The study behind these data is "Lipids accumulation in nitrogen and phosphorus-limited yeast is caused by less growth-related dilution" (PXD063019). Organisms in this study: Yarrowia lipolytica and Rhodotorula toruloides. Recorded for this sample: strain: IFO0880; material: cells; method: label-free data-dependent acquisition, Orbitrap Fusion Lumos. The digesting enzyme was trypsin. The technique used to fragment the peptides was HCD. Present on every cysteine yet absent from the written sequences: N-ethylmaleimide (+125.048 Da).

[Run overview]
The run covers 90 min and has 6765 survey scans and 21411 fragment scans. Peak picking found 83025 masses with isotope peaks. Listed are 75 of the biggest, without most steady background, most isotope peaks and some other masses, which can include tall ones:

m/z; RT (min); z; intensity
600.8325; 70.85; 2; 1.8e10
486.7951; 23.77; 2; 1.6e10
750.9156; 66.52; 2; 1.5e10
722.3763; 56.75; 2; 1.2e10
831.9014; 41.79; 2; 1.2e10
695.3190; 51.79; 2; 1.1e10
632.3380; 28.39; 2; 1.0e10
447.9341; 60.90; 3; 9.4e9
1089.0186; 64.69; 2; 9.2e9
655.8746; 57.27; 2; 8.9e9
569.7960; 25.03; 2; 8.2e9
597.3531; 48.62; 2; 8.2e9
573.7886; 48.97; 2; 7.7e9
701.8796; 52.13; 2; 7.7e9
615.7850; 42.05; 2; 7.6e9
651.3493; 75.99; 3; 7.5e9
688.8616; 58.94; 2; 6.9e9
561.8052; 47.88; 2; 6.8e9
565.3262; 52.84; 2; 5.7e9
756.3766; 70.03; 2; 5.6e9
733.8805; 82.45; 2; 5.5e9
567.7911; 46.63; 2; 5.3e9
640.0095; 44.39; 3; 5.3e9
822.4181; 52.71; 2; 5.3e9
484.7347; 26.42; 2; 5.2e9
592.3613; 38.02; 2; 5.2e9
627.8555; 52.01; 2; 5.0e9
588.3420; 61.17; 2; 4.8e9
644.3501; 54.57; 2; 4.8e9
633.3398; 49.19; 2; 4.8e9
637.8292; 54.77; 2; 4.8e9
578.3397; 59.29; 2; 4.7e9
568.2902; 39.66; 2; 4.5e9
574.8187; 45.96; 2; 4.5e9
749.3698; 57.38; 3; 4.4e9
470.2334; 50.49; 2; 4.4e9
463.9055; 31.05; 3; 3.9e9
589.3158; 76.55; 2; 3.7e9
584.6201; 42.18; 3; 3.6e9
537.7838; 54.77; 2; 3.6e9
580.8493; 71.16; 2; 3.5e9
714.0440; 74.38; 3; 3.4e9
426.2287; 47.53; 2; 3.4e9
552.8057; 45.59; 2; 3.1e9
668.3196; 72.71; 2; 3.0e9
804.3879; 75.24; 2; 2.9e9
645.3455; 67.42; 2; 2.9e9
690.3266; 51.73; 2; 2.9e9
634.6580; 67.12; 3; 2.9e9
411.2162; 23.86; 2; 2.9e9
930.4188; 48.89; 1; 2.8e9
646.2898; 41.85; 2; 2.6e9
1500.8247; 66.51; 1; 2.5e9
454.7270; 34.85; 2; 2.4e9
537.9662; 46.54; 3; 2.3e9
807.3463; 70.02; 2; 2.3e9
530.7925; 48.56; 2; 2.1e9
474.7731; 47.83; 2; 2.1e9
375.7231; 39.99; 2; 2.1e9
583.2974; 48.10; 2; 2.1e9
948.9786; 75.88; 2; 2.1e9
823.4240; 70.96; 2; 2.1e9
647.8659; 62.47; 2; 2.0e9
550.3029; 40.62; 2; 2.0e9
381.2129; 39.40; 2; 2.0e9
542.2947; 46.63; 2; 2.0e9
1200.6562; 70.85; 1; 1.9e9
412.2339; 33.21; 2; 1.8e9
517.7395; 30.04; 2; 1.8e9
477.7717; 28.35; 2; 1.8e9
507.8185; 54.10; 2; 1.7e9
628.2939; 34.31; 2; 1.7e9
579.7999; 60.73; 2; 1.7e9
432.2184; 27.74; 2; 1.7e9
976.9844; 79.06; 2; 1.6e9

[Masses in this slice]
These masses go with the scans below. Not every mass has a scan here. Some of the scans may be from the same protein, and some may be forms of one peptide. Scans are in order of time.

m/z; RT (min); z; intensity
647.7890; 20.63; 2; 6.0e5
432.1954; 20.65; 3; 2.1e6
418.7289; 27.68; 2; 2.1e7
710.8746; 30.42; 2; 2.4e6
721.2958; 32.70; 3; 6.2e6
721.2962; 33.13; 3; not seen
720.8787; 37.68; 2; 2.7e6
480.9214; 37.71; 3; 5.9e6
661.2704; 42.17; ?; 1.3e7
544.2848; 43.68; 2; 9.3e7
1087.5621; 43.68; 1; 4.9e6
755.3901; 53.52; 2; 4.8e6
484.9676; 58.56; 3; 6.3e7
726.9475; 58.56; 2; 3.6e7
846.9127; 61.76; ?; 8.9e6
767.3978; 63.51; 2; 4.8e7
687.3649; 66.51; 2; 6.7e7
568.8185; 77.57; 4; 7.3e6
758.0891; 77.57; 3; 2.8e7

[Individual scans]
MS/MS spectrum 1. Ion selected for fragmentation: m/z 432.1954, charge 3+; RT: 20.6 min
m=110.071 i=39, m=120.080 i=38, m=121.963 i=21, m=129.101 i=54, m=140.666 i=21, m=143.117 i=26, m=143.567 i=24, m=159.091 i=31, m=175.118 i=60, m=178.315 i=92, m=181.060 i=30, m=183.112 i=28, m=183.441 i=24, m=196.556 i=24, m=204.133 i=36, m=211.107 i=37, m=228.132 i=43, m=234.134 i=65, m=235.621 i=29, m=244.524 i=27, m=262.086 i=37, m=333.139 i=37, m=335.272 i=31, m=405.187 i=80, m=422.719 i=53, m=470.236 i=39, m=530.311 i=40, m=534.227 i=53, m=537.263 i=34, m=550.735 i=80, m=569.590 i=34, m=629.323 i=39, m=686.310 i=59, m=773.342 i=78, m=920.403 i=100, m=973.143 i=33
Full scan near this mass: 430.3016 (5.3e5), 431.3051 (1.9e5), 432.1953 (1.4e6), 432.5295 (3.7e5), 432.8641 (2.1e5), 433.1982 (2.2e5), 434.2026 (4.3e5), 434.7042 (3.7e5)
Interpretation: LNM[+15.9949]FSTDHEGK 0.99
From: Mitochondrial proton/calcium exchanger protein (FGENESH: predicted gene_7.365, A0A0K3CEH2)
Peak annotations: 110.071: immonium H, 120.080: immonium F, 129.101: y1-H2O, 204.133: y2, 211.107: b2-NH3, 228.132: b2, 235.621: y4^2+, 470.236: y4, 534.227: y9^2+, 686.310: y6, 773.342: y7, 920.403: y8

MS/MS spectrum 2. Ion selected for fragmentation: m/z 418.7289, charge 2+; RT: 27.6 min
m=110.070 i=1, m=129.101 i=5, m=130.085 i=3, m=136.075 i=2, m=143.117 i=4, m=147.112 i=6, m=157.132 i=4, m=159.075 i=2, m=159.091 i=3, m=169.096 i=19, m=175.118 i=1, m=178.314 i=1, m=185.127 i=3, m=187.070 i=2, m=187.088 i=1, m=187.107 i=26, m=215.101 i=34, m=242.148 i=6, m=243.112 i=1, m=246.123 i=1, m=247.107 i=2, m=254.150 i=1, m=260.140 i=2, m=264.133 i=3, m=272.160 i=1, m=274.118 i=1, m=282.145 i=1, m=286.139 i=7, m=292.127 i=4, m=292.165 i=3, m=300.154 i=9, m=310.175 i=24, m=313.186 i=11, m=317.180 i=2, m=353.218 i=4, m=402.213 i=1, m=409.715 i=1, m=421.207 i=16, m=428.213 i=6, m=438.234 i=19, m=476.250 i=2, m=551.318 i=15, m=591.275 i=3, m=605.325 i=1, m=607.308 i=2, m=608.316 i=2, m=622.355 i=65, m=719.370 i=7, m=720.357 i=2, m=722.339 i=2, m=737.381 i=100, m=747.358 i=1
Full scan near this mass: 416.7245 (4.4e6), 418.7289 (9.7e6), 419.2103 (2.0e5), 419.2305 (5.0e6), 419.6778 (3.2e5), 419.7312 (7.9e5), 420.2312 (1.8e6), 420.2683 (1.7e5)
Interpretation: VDAIQYK 0.99
From: BY PROTMAP: gi|472586600|gb|EMS24119.1| endothelin-converting enzyme, metalloendopeptidase [Rhodosporidium toruloides NP11] gi|647398005|emb|CDR41541.1| RHTO0S06e02828g1_1 [Rhodosporidium toruloides] (FGENESH: predicted gene_3.298, A0A0K3CFK0)
Peak annotations: 129.101: y1-H2O, 130.085: y1-NH3, 136.075: immonium Y, 147.112: y1, 157.132: int AI-CO, 159.075: int DA-CO, 185.127: int AI, 187.070: int DA, 187.107: a2, 215.101: b2, 242.148: int IQ, 264.133: int QY-CO, 286.139: b3, 292.127: int QY, 292.165: y2-H2O, 300.154: int DAI, 310.175: y2, 313.186: int AIQ, 421.207: y3-NH3, 428.213: int DAIQ, 438.234: y3, 476.250: int AIQY, 551.318: y4, 605.325: y5-NH3, 622.355: y5, 719.370: y6-H2O, 720.357: y6-NH3, 737.381: y6

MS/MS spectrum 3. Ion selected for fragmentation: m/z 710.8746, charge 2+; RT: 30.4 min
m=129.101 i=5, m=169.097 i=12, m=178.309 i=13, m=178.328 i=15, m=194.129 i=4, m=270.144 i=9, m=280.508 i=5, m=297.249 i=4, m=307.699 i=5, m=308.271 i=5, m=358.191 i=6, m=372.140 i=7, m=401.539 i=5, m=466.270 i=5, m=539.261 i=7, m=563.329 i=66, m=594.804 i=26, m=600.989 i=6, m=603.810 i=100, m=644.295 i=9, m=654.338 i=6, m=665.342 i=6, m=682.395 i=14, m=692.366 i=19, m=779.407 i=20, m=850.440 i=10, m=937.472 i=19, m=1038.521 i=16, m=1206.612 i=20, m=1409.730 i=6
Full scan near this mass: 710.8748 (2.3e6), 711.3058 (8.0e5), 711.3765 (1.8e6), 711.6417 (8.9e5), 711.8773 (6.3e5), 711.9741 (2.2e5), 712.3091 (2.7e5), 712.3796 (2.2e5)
Interpretation: LTPATSASEPPPPR 0.99
From: BY PROTMAP: gi|342319553|gb|EGU11501.1| putative Chloride channel protein k [Rhodotorula glutinis ATCC 204091] (FGENESH: predicted gene_13.267, A0A0K3CTL7)
Peak annotations: 169.097: int PA, 270.144: int TPA, 563.329: y5, 594.804: y12-H2O^2+, 603.810: y12^2+, 654.338: y13^2+, 692.366: y6, 779.407: y7, 850.440: y8, 937.472: y9, 1038.521: y10, 1206.612: y12

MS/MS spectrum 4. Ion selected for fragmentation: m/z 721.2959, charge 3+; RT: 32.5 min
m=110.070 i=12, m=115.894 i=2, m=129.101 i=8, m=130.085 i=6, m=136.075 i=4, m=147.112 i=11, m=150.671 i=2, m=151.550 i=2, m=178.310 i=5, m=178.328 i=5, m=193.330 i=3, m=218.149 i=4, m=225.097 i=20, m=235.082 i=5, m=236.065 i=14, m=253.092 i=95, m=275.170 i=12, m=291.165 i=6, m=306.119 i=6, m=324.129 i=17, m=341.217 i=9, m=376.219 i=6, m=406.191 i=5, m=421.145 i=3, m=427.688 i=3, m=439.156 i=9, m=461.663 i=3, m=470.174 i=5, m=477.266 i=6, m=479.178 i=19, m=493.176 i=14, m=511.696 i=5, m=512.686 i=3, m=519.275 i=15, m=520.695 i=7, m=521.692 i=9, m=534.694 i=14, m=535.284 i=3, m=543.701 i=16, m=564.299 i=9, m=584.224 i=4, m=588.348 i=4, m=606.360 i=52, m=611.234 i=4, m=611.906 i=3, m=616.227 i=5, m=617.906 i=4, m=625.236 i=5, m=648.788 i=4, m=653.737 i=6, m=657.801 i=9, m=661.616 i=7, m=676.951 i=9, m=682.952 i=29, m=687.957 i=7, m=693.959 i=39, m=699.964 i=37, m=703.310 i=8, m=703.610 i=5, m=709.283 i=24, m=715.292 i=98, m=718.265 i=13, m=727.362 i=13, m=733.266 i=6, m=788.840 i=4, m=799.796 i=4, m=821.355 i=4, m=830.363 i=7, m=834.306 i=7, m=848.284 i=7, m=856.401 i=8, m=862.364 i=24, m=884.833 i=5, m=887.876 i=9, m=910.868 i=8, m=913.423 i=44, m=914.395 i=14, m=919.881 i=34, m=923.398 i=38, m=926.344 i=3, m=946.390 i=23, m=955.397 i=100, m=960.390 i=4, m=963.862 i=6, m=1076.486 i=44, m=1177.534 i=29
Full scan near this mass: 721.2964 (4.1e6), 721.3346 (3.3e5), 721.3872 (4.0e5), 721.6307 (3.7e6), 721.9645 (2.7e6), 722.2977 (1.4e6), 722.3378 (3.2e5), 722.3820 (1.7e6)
Interpretation: DHADFM[+15.9949]DHTYGEYSTTGAK 0.99
From: CCR4-Not complex 3'-5'-exoribonuclease subunit Ccr4 (Rt10032_c03g1422, A0A511KBR4)
Peak annotations: 110.070: immonium H, 129.101: y1-H2O, 130.085: y1-NH3, 136.075: immonium Y, 147.112: y1, 218.149: y2, 225.097: a2, 235.082: b2-H2O, 253.092: b2, 275.170: y3, 306.119: b3-H2O, 324.129: b3, 376.219: y4, 421.145: b4-H2O, 439.156: b4, 477.266: y5, 493.176: b8^2+, 534.694: b9-H2O^2+, 543.701: b9^2+, 564.299: y6, 616.227: b10-H2O^2+, 625.236: b10^2+, 648.788: y12-H2O^2+, 653.737: b11^2+, 657.801: y12^2+, 682.952: y18^3+, 699.964: parent-CH4SO^3+, 715.292: parent-H2O^3+, 718.265: b12^2+, 727.362: y7, 733.266: b6, 788.840: y14^2+, 799.796: b13^2+, 830.363: y15-CH4SO^2+, 834.306: b14-H2O^2+, 848.284: b7, 856.401: y8, 862.364: y15^2+, 884.833: b15-H2O^2+, 887.876: y16-CH4SO^2+, 910.868: y16-H2O^2+, 913.423: y9, 919.881: y16^2+, 923.398: y17-CH4SO^2+, 946.390: y17-H2O^2+, 955.397: y17^2+, 963.862: b17-H2O^2+, 1076.486: y10, 1177.534: y11

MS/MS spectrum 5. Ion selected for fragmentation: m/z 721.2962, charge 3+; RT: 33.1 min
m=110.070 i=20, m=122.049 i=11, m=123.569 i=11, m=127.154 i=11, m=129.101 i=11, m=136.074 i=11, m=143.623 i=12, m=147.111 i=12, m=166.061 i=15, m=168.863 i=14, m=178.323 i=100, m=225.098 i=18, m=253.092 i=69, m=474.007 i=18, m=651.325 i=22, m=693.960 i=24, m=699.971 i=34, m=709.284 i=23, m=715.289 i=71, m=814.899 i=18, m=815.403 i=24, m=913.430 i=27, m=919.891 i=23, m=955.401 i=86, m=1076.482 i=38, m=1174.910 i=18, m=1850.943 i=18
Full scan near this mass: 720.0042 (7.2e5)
The same precursor as scan 4. The peaks in common include scan 4's b2, y1, y9, y10, y16^2+ and y17^2+.
Interpretation: DHADFM[+15.9949]DHTYGEYSTTGAK 0.90
From: CCR4-Not complex 3'-5'-exoribonuclease subunit Ccr4 (Rt10032_c03g1422, A0A511KBR4)
Peak annotations: 110.070: immonium H, 129.101: y1-H2O, 136.074: immonium Y, 147.111: y1, 225.098: a2, 253.092: b2, 715.289: parent-H2O^3+, 913.430: y9, 919.891: y16^2+, 955.401: y17^2+, 1076.482: y10

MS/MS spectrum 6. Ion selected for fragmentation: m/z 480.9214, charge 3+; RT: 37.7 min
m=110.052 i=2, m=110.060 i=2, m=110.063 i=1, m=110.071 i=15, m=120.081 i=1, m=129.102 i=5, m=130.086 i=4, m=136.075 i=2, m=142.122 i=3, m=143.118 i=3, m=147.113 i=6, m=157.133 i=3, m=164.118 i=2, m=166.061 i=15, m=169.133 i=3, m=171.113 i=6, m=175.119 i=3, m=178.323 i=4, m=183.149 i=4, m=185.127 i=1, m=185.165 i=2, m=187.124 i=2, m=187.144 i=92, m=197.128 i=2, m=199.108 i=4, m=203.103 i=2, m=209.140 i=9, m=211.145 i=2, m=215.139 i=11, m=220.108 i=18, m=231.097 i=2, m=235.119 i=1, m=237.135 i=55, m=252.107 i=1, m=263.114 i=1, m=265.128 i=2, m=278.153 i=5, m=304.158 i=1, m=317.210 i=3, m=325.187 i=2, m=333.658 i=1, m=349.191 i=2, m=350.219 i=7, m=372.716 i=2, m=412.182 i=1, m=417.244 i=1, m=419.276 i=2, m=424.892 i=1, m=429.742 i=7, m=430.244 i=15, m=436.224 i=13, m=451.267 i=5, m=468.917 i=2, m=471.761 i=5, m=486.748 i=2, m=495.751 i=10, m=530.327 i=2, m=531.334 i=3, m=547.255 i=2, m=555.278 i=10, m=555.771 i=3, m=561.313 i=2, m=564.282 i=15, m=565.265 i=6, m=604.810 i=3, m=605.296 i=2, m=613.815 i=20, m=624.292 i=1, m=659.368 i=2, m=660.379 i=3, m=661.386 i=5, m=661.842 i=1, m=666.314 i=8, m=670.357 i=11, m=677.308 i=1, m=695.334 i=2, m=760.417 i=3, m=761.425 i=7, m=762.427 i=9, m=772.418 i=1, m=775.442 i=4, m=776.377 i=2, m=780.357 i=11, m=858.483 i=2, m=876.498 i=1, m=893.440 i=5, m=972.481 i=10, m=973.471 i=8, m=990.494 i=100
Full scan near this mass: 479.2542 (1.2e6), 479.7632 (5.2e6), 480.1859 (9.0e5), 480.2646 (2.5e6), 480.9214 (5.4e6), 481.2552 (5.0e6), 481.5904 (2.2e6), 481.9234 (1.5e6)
Interpretation: TIVHPLNTESAMK 0.99
From: DNA mismatch repair protein MSH5 (Rt10032_c10g4342, A0A511KK81)
Peak annotations: 110.071: immonium H, 129.102: y1-H2O, 130.086: y1-NH3, 147.113: y1, 183.149: int PL-CO, 187.144: a2, 197.128: b2-H2O, 203.103: int TE-CO, 209.140: int VH-CO, 211.145: int PL, 215.139: b2, 231.097: int TE, 235.119: int HP, 237.135: int VH, 278.153: y2, 325.187: int PLN, 333.658: y6^2+, 349.191: y3, 350.219: int IVH, 429.742: b8-H2O^2+, 436.224: y4, 451.267: b4, 486.748: y9-H2O^2+, 495.751: y9^2+, 547.255: y5-H2O, 555.278: y10-H2O^2+, 555.771: y10-NH3^2+, 564.282: y10^2+, 565.265: y5, 604.810: y11-H2O^2+, 605.296: y11-NH3^2+, 613.815: y11^2+, 661.842: y12-NH3^2+, 666.314: y6, 670.357: y12^2+, 775.442: b7, 780.357: y7, 858.483: b8-H2O, 876.498: b8, 893.440: y8, 972.481: y9-H2O, 973.471: y9-NH3, 990.494: y9

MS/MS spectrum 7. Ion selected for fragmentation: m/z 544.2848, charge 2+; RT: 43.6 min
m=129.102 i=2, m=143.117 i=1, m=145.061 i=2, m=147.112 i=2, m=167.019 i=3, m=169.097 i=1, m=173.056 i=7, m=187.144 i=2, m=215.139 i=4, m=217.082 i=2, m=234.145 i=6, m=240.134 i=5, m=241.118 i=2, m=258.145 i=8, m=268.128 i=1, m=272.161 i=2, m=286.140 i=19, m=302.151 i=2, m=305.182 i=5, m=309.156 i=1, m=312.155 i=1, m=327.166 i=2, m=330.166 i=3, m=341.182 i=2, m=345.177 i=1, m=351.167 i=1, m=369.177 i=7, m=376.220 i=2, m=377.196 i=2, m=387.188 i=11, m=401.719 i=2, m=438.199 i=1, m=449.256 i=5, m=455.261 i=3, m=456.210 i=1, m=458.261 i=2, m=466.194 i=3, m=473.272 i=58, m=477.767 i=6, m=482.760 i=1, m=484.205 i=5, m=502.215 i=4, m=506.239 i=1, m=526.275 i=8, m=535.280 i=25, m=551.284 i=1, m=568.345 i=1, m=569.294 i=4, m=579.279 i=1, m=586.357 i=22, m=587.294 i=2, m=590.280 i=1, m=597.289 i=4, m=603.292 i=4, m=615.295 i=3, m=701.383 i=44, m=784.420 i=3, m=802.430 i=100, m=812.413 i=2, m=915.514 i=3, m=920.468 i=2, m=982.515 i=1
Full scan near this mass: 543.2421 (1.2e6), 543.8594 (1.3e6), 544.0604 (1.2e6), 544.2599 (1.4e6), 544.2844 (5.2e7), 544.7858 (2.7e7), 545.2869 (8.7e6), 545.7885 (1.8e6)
Interpretation: DGLTDIPAASK 0.99
From: Mitochondrial proton/calcium exchanger protein (FGENESH: predicted gene_7.365, A0A0K3CEH2)
Peak annotations: 129.102: y1-H2O, 145.061: a2, 147.112: y1, 169.097: int PA, 173.056: b2, 187.144: int LT-CO, 215.139: int LT, 217.082: int TD, 234.145: y2, 240.134: int PAA, 258.145: a3, 268.128: b3-H2O, 272.161: int GLT, 286.140: b3, 305.182: y3, 312.155: int LTD-H2O, 327.166: int PAAS, 330.166: int LTD, 369.177: b4-H2O, 376.220: y4, 387.188: b4, 401.719: y8^2+, 449.256: y9-H2O^2+, 455.261: y5-H2O, 458.261: y9^2+, 473.272: y5, 477.767: y10-H2O^2+, 484.205: b5-H2O, 502.215: b5, 535.280: parent-H2O^2+, 568.345: y6-H2O, 586.357: y6, 597.289: b6-H2O, 615.295: b6, 701.383: y7, 784.420: y8-H2O, 802.430: y8, 915.514: y9

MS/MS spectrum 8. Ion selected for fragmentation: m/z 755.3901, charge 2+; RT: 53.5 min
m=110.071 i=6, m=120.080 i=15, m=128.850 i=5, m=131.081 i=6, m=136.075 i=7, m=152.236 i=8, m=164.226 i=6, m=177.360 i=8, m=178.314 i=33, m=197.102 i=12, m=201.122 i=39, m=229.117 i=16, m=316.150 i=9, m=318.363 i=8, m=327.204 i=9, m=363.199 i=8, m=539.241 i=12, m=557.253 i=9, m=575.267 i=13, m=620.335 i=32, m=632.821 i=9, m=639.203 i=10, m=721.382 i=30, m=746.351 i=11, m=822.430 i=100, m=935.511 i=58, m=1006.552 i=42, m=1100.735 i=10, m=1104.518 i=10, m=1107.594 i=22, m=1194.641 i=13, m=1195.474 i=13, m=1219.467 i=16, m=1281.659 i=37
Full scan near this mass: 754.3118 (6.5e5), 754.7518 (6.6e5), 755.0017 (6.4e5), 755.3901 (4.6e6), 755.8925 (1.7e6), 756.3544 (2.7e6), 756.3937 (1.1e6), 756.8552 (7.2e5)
Interpretation: DISSTALTTGSLSTR 0.99
From: RHTO0S26e00892g1_1 (RHTO0S_26e00892g, A0A061BHF4)
Peak annotations: 201.122: a2, 229.117: b2, 316.150: b3, 363.199: y3, 557.253: b6-H2O, 575.267: b6, 620.335: y6, 632.821: y13-NH3^2+, 721.382: y7, 822.430: y8, 935.511: y9, 1006.552: y10, 1107.594: y11, 1194.641: y12, 1281.659: y13

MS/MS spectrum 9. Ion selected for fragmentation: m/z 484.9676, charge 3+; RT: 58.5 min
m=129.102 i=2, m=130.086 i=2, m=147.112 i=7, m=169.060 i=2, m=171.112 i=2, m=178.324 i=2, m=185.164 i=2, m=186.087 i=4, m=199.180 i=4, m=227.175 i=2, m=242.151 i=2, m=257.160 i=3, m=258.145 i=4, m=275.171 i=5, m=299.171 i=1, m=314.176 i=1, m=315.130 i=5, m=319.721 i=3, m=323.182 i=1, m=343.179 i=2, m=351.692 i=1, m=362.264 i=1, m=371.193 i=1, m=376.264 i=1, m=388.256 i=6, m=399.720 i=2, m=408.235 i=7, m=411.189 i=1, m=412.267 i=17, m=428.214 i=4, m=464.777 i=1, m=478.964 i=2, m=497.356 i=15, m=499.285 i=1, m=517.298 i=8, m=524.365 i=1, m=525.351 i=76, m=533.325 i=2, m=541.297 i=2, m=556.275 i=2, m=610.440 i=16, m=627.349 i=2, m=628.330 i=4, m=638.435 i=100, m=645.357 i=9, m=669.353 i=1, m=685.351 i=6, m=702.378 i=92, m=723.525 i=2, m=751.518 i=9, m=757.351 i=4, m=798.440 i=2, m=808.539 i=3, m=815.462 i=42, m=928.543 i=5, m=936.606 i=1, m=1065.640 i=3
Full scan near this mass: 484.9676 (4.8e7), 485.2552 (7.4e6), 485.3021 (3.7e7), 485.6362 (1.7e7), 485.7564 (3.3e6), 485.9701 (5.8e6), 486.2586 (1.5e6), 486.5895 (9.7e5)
Interpretation: RVVGILLGQELQK 0.99
From: RHTO0S26e00892g1_1 (RHTO0S_26e00892g, A0A061BHF4)
Peak annotations: 129.102: y1-H2O, 130.086: y1-NH3, 147.112: y1, 171.112: int GI, 186.087: int GQ, 199.180: int IL-CO, 227.175: int IL, 242.151: int LQ, 257.160: y2-H2O, 258.145: y2-NH3, 275.171: y2, 299.171: int LGQ, 314.176: y5-H2O^2+, 315.130: int GQE, 319.721: b6^2+, 323.182: y5^2+, 343.179: y6-NH3^2+, 351.692: y6^2+, 371.193: int QEL, 376.264: b7^2+, 388.256: y3, 399.720: y7-NH3^2+, 408.235: y7^2+, 412.267: b4, 428.214: int LGQE, 464.777: y8^2+, 478.964: parent-H2O^3+, 497.356: a5, 499.285: y4-H2O, 517.298: y4, 525.351: b5, 533.325: b10^2+, 610.440: a6, 627.349: y5-H2O, 628.330: y5-NH3, 638.435: b6, 645.357: y5, 685.351: y6-NH3, 702.378: y6, 723.525: a7, 751.518: b7, 798.440: y7-NH3, 808.539: b8, 815.462: y7, 928.543: y8, 936.606: b9, 1065.640: b10

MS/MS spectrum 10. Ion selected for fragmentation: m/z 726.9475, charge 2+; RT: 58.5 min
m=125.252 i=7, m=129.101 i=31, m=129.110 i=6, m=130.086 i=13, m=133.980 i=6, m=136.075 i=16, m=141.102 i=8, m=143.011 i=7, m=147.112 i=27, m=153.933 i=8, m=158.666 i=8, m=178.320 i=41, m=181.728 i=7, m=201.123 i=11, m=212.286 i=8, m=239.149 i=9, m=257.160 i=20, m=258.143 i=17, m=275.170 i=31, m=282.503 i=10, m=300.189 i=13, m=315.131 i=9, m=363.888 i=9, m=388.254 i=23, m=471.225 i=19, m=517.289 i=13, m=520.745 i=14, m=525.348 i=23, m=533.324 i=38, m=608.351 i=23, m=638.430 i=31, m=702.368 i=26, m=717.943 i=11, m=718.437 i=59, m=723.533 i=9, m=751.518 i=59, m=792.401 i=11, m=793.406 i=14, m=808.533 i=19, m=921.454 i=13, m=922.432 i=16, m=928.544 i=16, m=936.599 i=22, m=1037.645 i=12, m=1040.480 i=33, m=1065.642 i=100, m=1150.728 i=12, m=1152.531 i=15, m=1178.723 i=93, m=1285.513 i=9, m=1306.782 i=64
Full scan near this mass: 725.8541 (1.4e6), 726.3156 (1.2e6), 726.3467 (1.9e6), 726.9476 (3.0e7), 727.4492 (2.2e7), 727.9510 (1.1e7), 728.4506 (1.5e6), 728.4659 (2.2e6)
The same neutral mass as scan 9, at another charge and at about the same time. The peaks in common include scan 9's b10, b10^2+, y1, y2, y3, y4, y6 and y8.
Interpretation: RVVGILLGQELQK 0.99
From: RHTO0S26e00892g1_1 (RHTO0S_26e00892g, A0A061BHF4)
Peak annotations: 129.101: y1-H2O, 130.086: y1-NH3, 147.112: y1, 239.149: b2-NH3, 257.160: y2-H2O, 258.143: y2-NH3, 275.170: y2, 315.131: int GQE, 388.254: y3, 517.289: y4, 525.348: b5, 533.324: b10^2+, 638.430: b6, 702.368: y6, 717.943: parent-H2O^2+, 718.437: parent-NH3^2+, 751.518: b7, 808.533: b8, 928.544: y8, 936.599: b9, 1037.645: a10, 1065.642: b10, 1150.728: a11, 1178.723: b11, 1306.782: b12

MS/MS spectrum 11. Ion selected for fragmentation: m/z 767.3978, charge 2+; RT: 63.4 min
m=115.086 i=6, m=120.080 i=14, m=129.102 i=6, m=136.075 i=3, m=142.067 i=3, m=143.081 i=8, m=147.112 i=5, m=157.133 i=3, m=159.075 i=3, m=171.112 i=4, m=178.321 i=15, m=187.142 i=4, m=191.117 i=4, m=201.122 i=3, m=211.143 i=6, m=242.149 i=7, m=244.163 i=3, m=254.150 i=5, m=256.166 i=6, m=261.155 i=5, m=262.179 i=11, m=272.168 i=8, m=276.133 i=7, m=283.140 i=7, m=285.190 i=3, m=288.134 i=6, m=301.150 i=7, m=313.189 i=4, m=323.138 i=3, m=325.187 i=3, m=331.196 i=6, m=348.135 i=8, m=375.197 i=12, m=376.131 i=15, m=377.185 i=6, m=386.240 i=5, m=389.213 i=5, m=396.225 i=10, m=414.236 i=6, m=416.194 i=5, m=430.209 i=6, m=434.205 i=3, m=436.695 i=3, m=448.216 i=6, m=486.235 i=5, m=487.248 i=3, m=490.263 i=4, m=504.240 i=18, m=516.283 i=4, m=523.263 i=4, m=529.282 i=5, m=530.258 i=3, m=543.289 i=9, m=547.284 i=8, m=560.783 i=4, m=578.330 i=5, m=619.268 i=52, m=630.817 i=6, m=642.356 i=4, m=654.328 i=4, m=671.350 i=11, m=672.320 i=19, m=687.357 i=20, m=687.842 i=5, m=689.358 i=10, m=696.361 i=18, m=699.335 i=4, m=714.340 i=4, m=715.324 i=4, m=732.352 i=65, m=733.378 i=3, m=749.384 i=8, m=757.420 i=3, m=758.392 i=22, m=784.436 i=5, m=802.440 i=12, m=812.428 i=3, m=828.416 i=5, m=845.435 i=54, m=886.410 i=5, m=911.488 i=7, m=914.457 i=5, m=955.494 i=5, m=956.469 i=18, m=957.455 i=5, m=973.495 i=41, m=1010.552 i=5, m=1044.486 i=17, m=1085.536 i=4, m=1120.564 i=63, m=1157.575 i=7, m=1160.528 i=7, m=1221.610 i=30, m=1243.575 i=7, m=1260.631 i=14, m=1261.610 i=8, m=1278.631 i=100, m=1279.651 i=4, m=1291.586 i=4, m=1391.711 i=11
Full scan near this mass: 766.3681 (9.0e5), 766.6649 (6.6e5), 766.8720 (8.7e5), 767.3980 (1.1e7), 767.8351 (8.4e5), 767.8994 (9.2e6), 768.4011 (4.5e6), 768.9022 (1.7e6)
Interpretation: AAIGTFQIIDENNK 0.99
From: BY PROTMAP: gi|472586600|gb|EMS24119.1| endothelin-converting enzyme, metalloendopeptidase [Rhodosporidium toruloides NP11] gi|647398005|emb|CDR41541.1| RHTO0S06e02828g1_1 [Rhodosporidium toruloides] (FGENESH: predicted gene_3.298, A0A0K3CFK0)
Peak annotations: 115.086: a2, 120.080: immonium F, 129.102: y1-H2O, 143.081: b2, 147.112: y1, 159.075: int GT, 171.112: int IG, 242.149: int QI, 256.166: b3, 261.155: y2, 276.133: int FQ, 285.190: a4, 313.189: b4, 375.197: y3, 377.185: int TFQ, 386.240: a5, 396.225: b5-H2O, 414.236: b5, 434.205: int GTFQ, 486.235: y4-H2O, 487.248: y8^2+, 490.263: int TFQI, 504.240: y4, 543.289: b6-H2O, 560.783: y9^2+, 619.268: y5, 630.817: y11-H2O^2+, 671.350: b7-H2O, 687.357: y12-H2O^2+, 687.842: y12-NH3^2+, 689.358: b7, 696.361: y12^2+, 714.340: y6-H2O, 715.324: y6-NH3, 732.352: y6, 758.392: parent-H2O^2+, 784.436: b8-H2O, 802.440: b8, 828.416: y7-NH3, 845.435: y7, 955.494: y8-H2O, 956.469: y8-NH3, 973.495: y8, 1120.564: y9, 1221.610: y10, 1260.631: y11-H2O, 1261.610: y11-NH3, 1278.631: y11, 1391.711: y12
Likely also present: FCISADVPEDPSK (2+), giving 331.196: y3, 376.131: b2, 672.320: y6, 886.410: y8, 957.455: y9, 1044.486: y10, 1157.575: y11

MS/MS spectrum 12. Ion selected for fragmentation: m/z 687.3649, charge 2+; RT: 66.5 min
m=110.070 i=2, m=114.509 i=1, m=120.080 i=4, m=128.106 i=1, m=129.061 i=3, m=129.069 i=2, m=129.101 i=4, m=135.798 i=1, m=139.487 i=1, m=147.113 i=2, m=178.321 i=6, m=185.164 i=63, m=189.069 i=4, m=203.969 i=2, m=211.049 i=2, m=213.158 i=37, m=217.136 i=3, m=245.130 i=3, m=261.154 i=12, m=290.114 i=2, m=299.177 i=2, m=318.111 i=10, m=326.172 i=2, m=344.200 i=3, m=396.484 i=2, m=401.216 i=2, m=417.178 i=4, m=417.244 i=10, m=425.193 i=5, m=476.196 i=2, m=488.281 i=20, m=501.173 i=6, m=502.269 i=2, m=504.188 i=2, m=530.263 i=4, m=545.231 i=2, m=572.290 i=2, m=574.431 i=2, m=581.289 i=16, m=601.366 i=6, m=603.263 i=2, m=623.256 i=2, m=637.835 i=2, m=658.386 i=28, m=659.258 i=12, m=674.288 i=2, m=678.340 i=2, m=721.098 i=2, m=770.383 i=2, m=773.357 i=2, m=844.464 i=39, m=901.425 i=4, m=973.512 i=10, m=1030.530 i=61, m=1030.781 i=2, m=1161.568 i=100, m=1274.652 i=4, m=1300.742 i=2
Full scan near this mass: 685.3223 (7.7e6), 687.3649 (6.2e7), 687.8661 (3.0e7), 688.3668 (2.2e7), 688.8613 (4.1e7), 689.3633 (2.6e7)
Interpretation: VIMGEWGIAGVNK 0.99
From: RHTO0S21e02608g1_1 (RHTO0S_21e02608g, A0A061BLX1)
Peak annotations: 129.101: y1-H2O, 147.113: y1, 185.164: a2, 189.069: int MG, 213.158: b2, 217.136: int IM-CO, 245.130: int IM, 261.154: y2, 318.111: int MGE, 344.200: b3, 401.216: b4, 417.244: y4, 488.281: y5, 502.269: a5, 504.188: int MGEW, 530.263: b5, 572.290: y11-H2O^2+, 581.289: y11^2+, 601.366: y6, 637.835: y12^2+, 658.386: y7, 773.357: b7, 844.464: y8, 973.512: y9, 1030.530: y10, 1161.568: y11, 1274.652: y12

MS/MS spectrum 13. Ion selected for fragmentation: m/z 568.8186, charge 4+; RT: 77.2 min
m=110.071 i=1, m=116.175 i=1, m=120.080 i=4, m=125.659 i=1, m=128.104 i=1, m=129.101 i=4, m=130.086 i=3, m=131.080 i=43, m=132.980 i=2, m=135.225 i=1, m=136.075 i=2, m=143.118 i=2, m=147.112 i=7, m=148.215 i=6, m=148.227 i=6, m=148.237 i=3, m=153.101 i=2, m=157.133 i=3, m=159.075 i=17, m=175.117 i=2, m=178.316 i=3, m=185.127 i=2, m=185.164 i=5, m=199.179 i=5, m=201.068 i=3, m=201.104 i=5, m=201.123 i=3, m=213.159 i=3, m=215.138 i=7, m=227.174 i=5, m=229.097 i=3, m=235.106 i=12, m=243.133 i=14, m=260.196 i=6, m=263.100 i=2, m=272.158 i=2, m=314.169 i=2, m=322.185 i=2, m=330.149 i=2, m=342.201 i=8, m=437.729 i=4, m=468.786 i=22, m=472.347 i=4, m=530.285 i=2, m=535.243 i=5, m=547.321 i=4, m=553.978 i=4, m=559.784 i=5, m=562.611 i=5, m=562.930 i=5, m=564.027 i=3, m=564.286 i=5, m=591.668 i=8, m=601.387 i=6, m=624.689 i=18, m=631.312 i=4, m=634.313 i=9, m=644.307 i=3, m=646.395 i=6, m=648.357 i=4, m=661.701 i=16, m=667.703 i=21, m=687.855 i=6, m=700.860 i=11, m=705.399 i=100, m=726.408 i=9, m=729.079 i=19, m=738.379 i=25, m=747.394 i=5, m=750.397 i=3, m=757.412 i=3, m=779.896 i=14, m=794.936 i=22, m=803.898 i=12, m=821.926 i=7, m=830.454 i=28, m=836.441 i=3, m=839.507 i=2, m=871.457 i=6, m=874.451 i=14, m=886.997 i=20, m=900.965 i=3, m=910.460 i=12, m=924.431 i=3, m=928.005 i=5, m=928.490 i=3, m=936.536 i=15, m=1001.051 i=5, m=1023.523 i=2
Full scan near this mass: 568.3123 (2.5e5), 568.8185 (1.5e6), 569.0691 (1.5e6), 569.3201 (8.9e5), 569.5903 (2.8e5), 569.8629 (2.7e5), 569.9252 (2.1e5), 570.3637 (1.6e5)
Interpretation: SALEVIAHRPPEEEIEVLLK 0.99
From: Mitochondrial proton/calcium exchanger protein (FGENESH: predicted gene_7.365, A0A0K3CEH2)
Peak annotations: 110.071: immonium H, 129.101: y1-H2O, 130.086: y1-NH3, 131.080: a2, 147.112: y1, 157.133: int AL-CO, 159.075: b2, 185.127: int AL, 185.164: int VI-CO, 199.179: int LL-CO, 213.159: int VI, 215.138: int LE-CO, 227.174: int LL, 243.133: int LE, 260.196: y2, 272.158: b3, 314.169: int ALE, 322.185: int IAH, 342.201: int LEV, 472.347: y4, 553.978: y14^3+, 591.668: y15^3+, 601.387: y5, 624.689: y16^3+, 648.357: y11^2+, 667.703: y17^3+, 705.399: y18^3+, 726.408: y12^2+, 729.079: y19^3+, 779.896: b14^2+, 794.936: y13^2+, 830.454: y14^2+, 836.441: b15^2+, 886.997: y15^2+, 900.965: b16^2+, 936.536: y16^2+, 1001.051: y17^2+

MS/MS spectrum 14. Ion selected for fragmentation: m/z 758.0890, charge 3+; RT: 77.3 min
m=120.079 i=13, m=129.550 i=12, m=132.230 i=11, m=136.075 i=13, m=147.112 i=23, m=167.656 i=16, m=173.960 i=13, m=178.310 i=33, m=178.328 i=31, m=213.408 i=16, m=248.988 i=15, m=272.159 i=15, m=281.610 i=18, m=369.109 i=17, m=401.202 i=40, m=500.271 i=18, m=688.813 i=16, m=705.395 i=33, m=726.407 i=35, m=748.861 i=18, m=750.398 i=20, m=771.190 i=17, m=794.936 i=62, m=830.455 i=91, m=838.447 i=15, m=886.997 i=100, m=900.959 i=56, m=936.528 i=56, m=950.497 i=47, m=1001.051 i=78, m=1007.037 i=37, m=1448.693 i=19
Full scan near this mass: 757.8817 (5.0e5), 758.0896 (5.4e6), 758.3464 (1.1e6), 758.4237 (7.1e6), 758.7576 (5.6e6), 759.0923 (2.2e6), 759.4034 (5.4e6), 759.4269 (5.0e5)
The same neutral mass as scan 13, at another charge and at about the same time. The peaks in common include that scan's y1, y12^2+, y13^2+, y14^2+, y15^2+, y16^2+, y17^2+ and y18^3+.
Interpretation: SALEVIAHRPPEEEIEVLLK 0.99
From: Mitochondrial proton/calcium exchanger protein (FGENESH: predicted gene_7.365, A0A0K3CEH2)
Peak annotations: 147.112: y1, 272.159: b3, 401.202: b4, 500.271: b5, 705.395: y18^3+, 726.407: y12^2+, 794.936: y13^2+, 830.455: y14^2+, 886.997: y15^2+, 900.959: b16^2+, 936.528: y16^2+, 950.497: b17^2+, 1001.051: y17^2+, 1007.037: b18^2+

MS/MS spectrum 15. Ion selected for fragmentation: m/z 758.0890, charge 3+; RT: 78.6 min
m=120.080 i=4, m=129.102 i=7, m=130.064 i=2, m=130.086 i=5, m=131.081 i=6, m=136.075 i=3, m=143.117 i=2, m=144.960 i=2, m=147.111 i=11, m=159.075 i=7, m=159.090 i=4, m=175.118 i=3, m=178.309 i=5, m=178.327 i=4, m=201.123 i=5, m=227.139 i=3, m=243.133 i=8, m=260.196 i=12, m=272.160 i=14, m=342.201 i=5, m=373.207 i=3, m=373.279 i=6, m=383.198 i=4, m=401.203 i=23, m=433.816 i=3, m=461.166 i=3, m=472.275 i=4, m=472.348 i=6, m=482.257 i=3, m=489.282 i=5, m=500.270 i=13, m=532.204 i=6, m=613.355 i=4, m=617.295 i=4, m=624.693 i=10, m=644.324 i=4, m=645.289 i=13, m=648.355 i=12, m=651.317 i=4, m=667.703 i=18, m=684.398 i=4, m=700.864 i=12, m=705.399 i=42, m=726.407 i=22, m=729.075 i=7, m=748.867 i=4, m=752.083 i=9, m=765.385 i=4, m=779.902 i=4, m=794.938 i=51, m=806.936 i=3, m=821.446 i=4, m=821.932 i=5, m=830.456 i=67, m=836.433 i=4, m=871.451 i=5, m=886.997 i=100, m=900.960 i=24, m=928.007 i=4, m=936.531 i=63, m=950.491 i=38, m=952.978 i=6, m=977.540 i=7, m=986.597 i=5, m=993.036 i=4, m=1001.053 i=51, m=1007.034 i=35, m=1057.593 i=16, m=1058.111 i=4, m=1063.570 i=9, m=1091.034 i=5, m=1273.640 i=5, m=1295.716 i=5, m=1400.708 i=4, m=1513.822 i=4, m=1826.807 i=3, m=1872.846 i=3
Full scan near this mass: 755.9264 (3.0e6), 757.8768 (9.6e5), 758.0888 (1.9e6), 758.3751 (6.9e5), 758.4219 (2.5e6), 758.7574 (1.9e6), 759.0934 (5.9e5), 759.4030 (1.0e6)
The same precursor as scan 14. The peaks in common include scan 14's y1, y12^2+, y13^2+, y14^2+, y15^2+, y16^2+, y17^2+ and y18^3+.
Interpretation: SALEVIAHRPPEEEIEVLLK 0.99
From: Mitochondrial proton/calcium exchanger protein (FGENESH: predicted gene_7.365, A0A0K3CEH2)
Peak annotations: 129.102: y1-H2O, 130.086: y1-NH3, 131.081: a2, 147.111: y1, 159.075: b2, 243.133: int LE, 260.196: y2, 272.160: b3, 342.201: int LEV, 373.207: a4, 373.279: y3, 401.203: b4, 472.275: a5, 472.348: y4, 482.257: b5-H2O, 489.282: b9^2+, 500.270: b5, 613.355: b6, 648.355: y11^2+, 667.703: y17^3+, 684.398: b7, 705.399: y18^3+, 726.407: y12^2+, 729.075: y19^3+, 752.083: parent-H2O^3+, 779.902: b14^2+, 794.938: y13^2+, 821.446: b8, 821.932: y14-NH3^2+, 830.456: y14^2+, 836.433: b15^2+, 886.997: y15^2+, 900.960: b16^2+, 928.007: y16-NH3^2+, 936.531: y16^2+, 950.491: b17^2+, 977.540: b9, 1001.053: y17^2+, 1007.034: b18^2+, 1057.593: y18^2+, 1063.570: b19^2+, 1295.716: y11

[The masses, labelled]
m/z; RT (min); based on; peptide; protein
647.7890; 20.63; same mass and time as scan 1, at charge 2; LNM[+15.9949]FSTDHEGK; Mitochondrial proton/calcium exchanger protein (A0A0K3CEH2)
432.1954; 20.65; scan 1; LNM[+15.9949]FSTDHEGK; Mitochondrial proton/calcium exchanger protein (A0A0K3CEH2)
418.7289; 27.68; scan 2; VDAIQYK; BY PROTMAP: gi|472586600|gb|EMS24119.1| endothelin-converting enzyme, metalloendopeptidase [Rhodosporidium toruloides NP11] gi|647398005|emb|CDR41541.1| RHTO0S06e02828g1_1 [Rhodosporidium toruloides] (A0A0K3CFK0)
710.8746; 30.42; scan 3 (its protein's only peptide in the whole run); LTPATSASEPPPPR; BY PROTMAP: gi|342319553|gb|EGU11501.1| putative Chloride channel protein k [Rhodotorula glutinis ATCC 204091] (A0A0K3CTL7) (rests on one peptide)
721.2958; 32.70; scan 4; DHADFM[+15.9949]DHTYGEYSTTGAK; CCR4-Not complex 3'-5'-exoribonuclease subunit Ccr4 (A0A511KBR4)
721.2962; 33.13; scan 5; DHADFM[+15.9949]DHTYGEYSTTGAK; CCR4-Not complex 3'-5'-exoribonuclease subunit Ccr4 (A0A511KBR4)
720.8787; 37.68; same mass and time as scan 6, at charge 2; TIVHPLNTESAMK; DNA mismatch repair protein MSH5 (A0A511KK81)
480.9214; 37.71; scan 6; TIVHPLNTESAMK; DNA mismatch repair protein MSH5 (A0A511KK81)
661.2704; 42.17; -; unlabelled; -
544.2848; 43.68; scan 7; DGLTDIPAASK; Mitochondrial proton/calcium exchanger protein (A0A0K3CEH2)
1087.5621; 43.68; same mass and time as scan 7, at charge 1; DGLTDIPAASK; Mitochondrial proton/calcium exchanger protein (A0A0K3CEH2)
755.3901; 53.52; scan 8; DISSTALTTGSLSTR; RHTO0S26e00892g1_1 (A0A061BHF4)
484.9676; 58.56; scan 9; RVVGILLGQELQK; RHTO0S26e00892g1_1 (A0A061BHF4)
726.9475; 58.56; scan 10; RVVGILLGQELQK; RHTO0S26e00892g1_1 (A0A061BHF4)
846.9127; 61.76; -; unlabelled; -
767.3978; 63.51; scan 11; AAIGTFQIIDENNK; BY PROTMAP: gi|472586600|gb|EMS24119.1| endothelin-converting enzyme, metalloendopeptidase [Rhodosporidium toruloides NP11] gi|647398005|emb|CDR41541.1| RHTO0S06e02828g1_1 [Rhodosporidium toruloides] (A0A0K3CFK0)
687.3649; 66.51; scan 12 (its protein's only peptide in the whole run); VIMGEWGIAGVNK; RHTO0S21e02608g1_1 (A0A061BLX1) (rests on one peptide)
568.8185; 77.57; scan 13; SALEVIAHRPPEEEIEVLLK; Mitochondrial proton/calcium exchanger protein (A0A0K3CEH2)
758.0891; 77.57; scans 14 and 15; SALEVIAHRPPEEEIEVLLK; Mitochondrial proton/calcium exchanger protein (A0A0K3CEH2)

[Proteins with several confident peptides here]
- Scans 1, 7, 13, 14 and 15: 3 peptides of Mitochondrial proton/calcium exchanger protein (FGENESH: predicted gene_7.365, A0A0K3CEH2). These scans cover residues 629-639, 647-666 and 715-725 of its 756 residues.
- Scans 2 and 11: 2 peptides of BY PROTMAP: gi|472586600|gb|EMS24119.1| endothelin-converting enzyme, metalloendopeptidase [Rhodosporidium toruloides NP11] gi|647398005|emb|CDR41541.1| RHTO0S06e02828g1_1 [Rhodosporidium toruloides] (FGENESH: predicted gene_3.298, A0A0K3CFK0). These scans cover residues 178-191 and 590-596 of its 879 residues.
- Scans 8, 9 and 10: 2 peptides of RHTO0S26e00892g1_1 (RHTO0S_26e00892g, A0A061BHF4). These scans cover residues 40-52 and 191-205 of its 370 residues.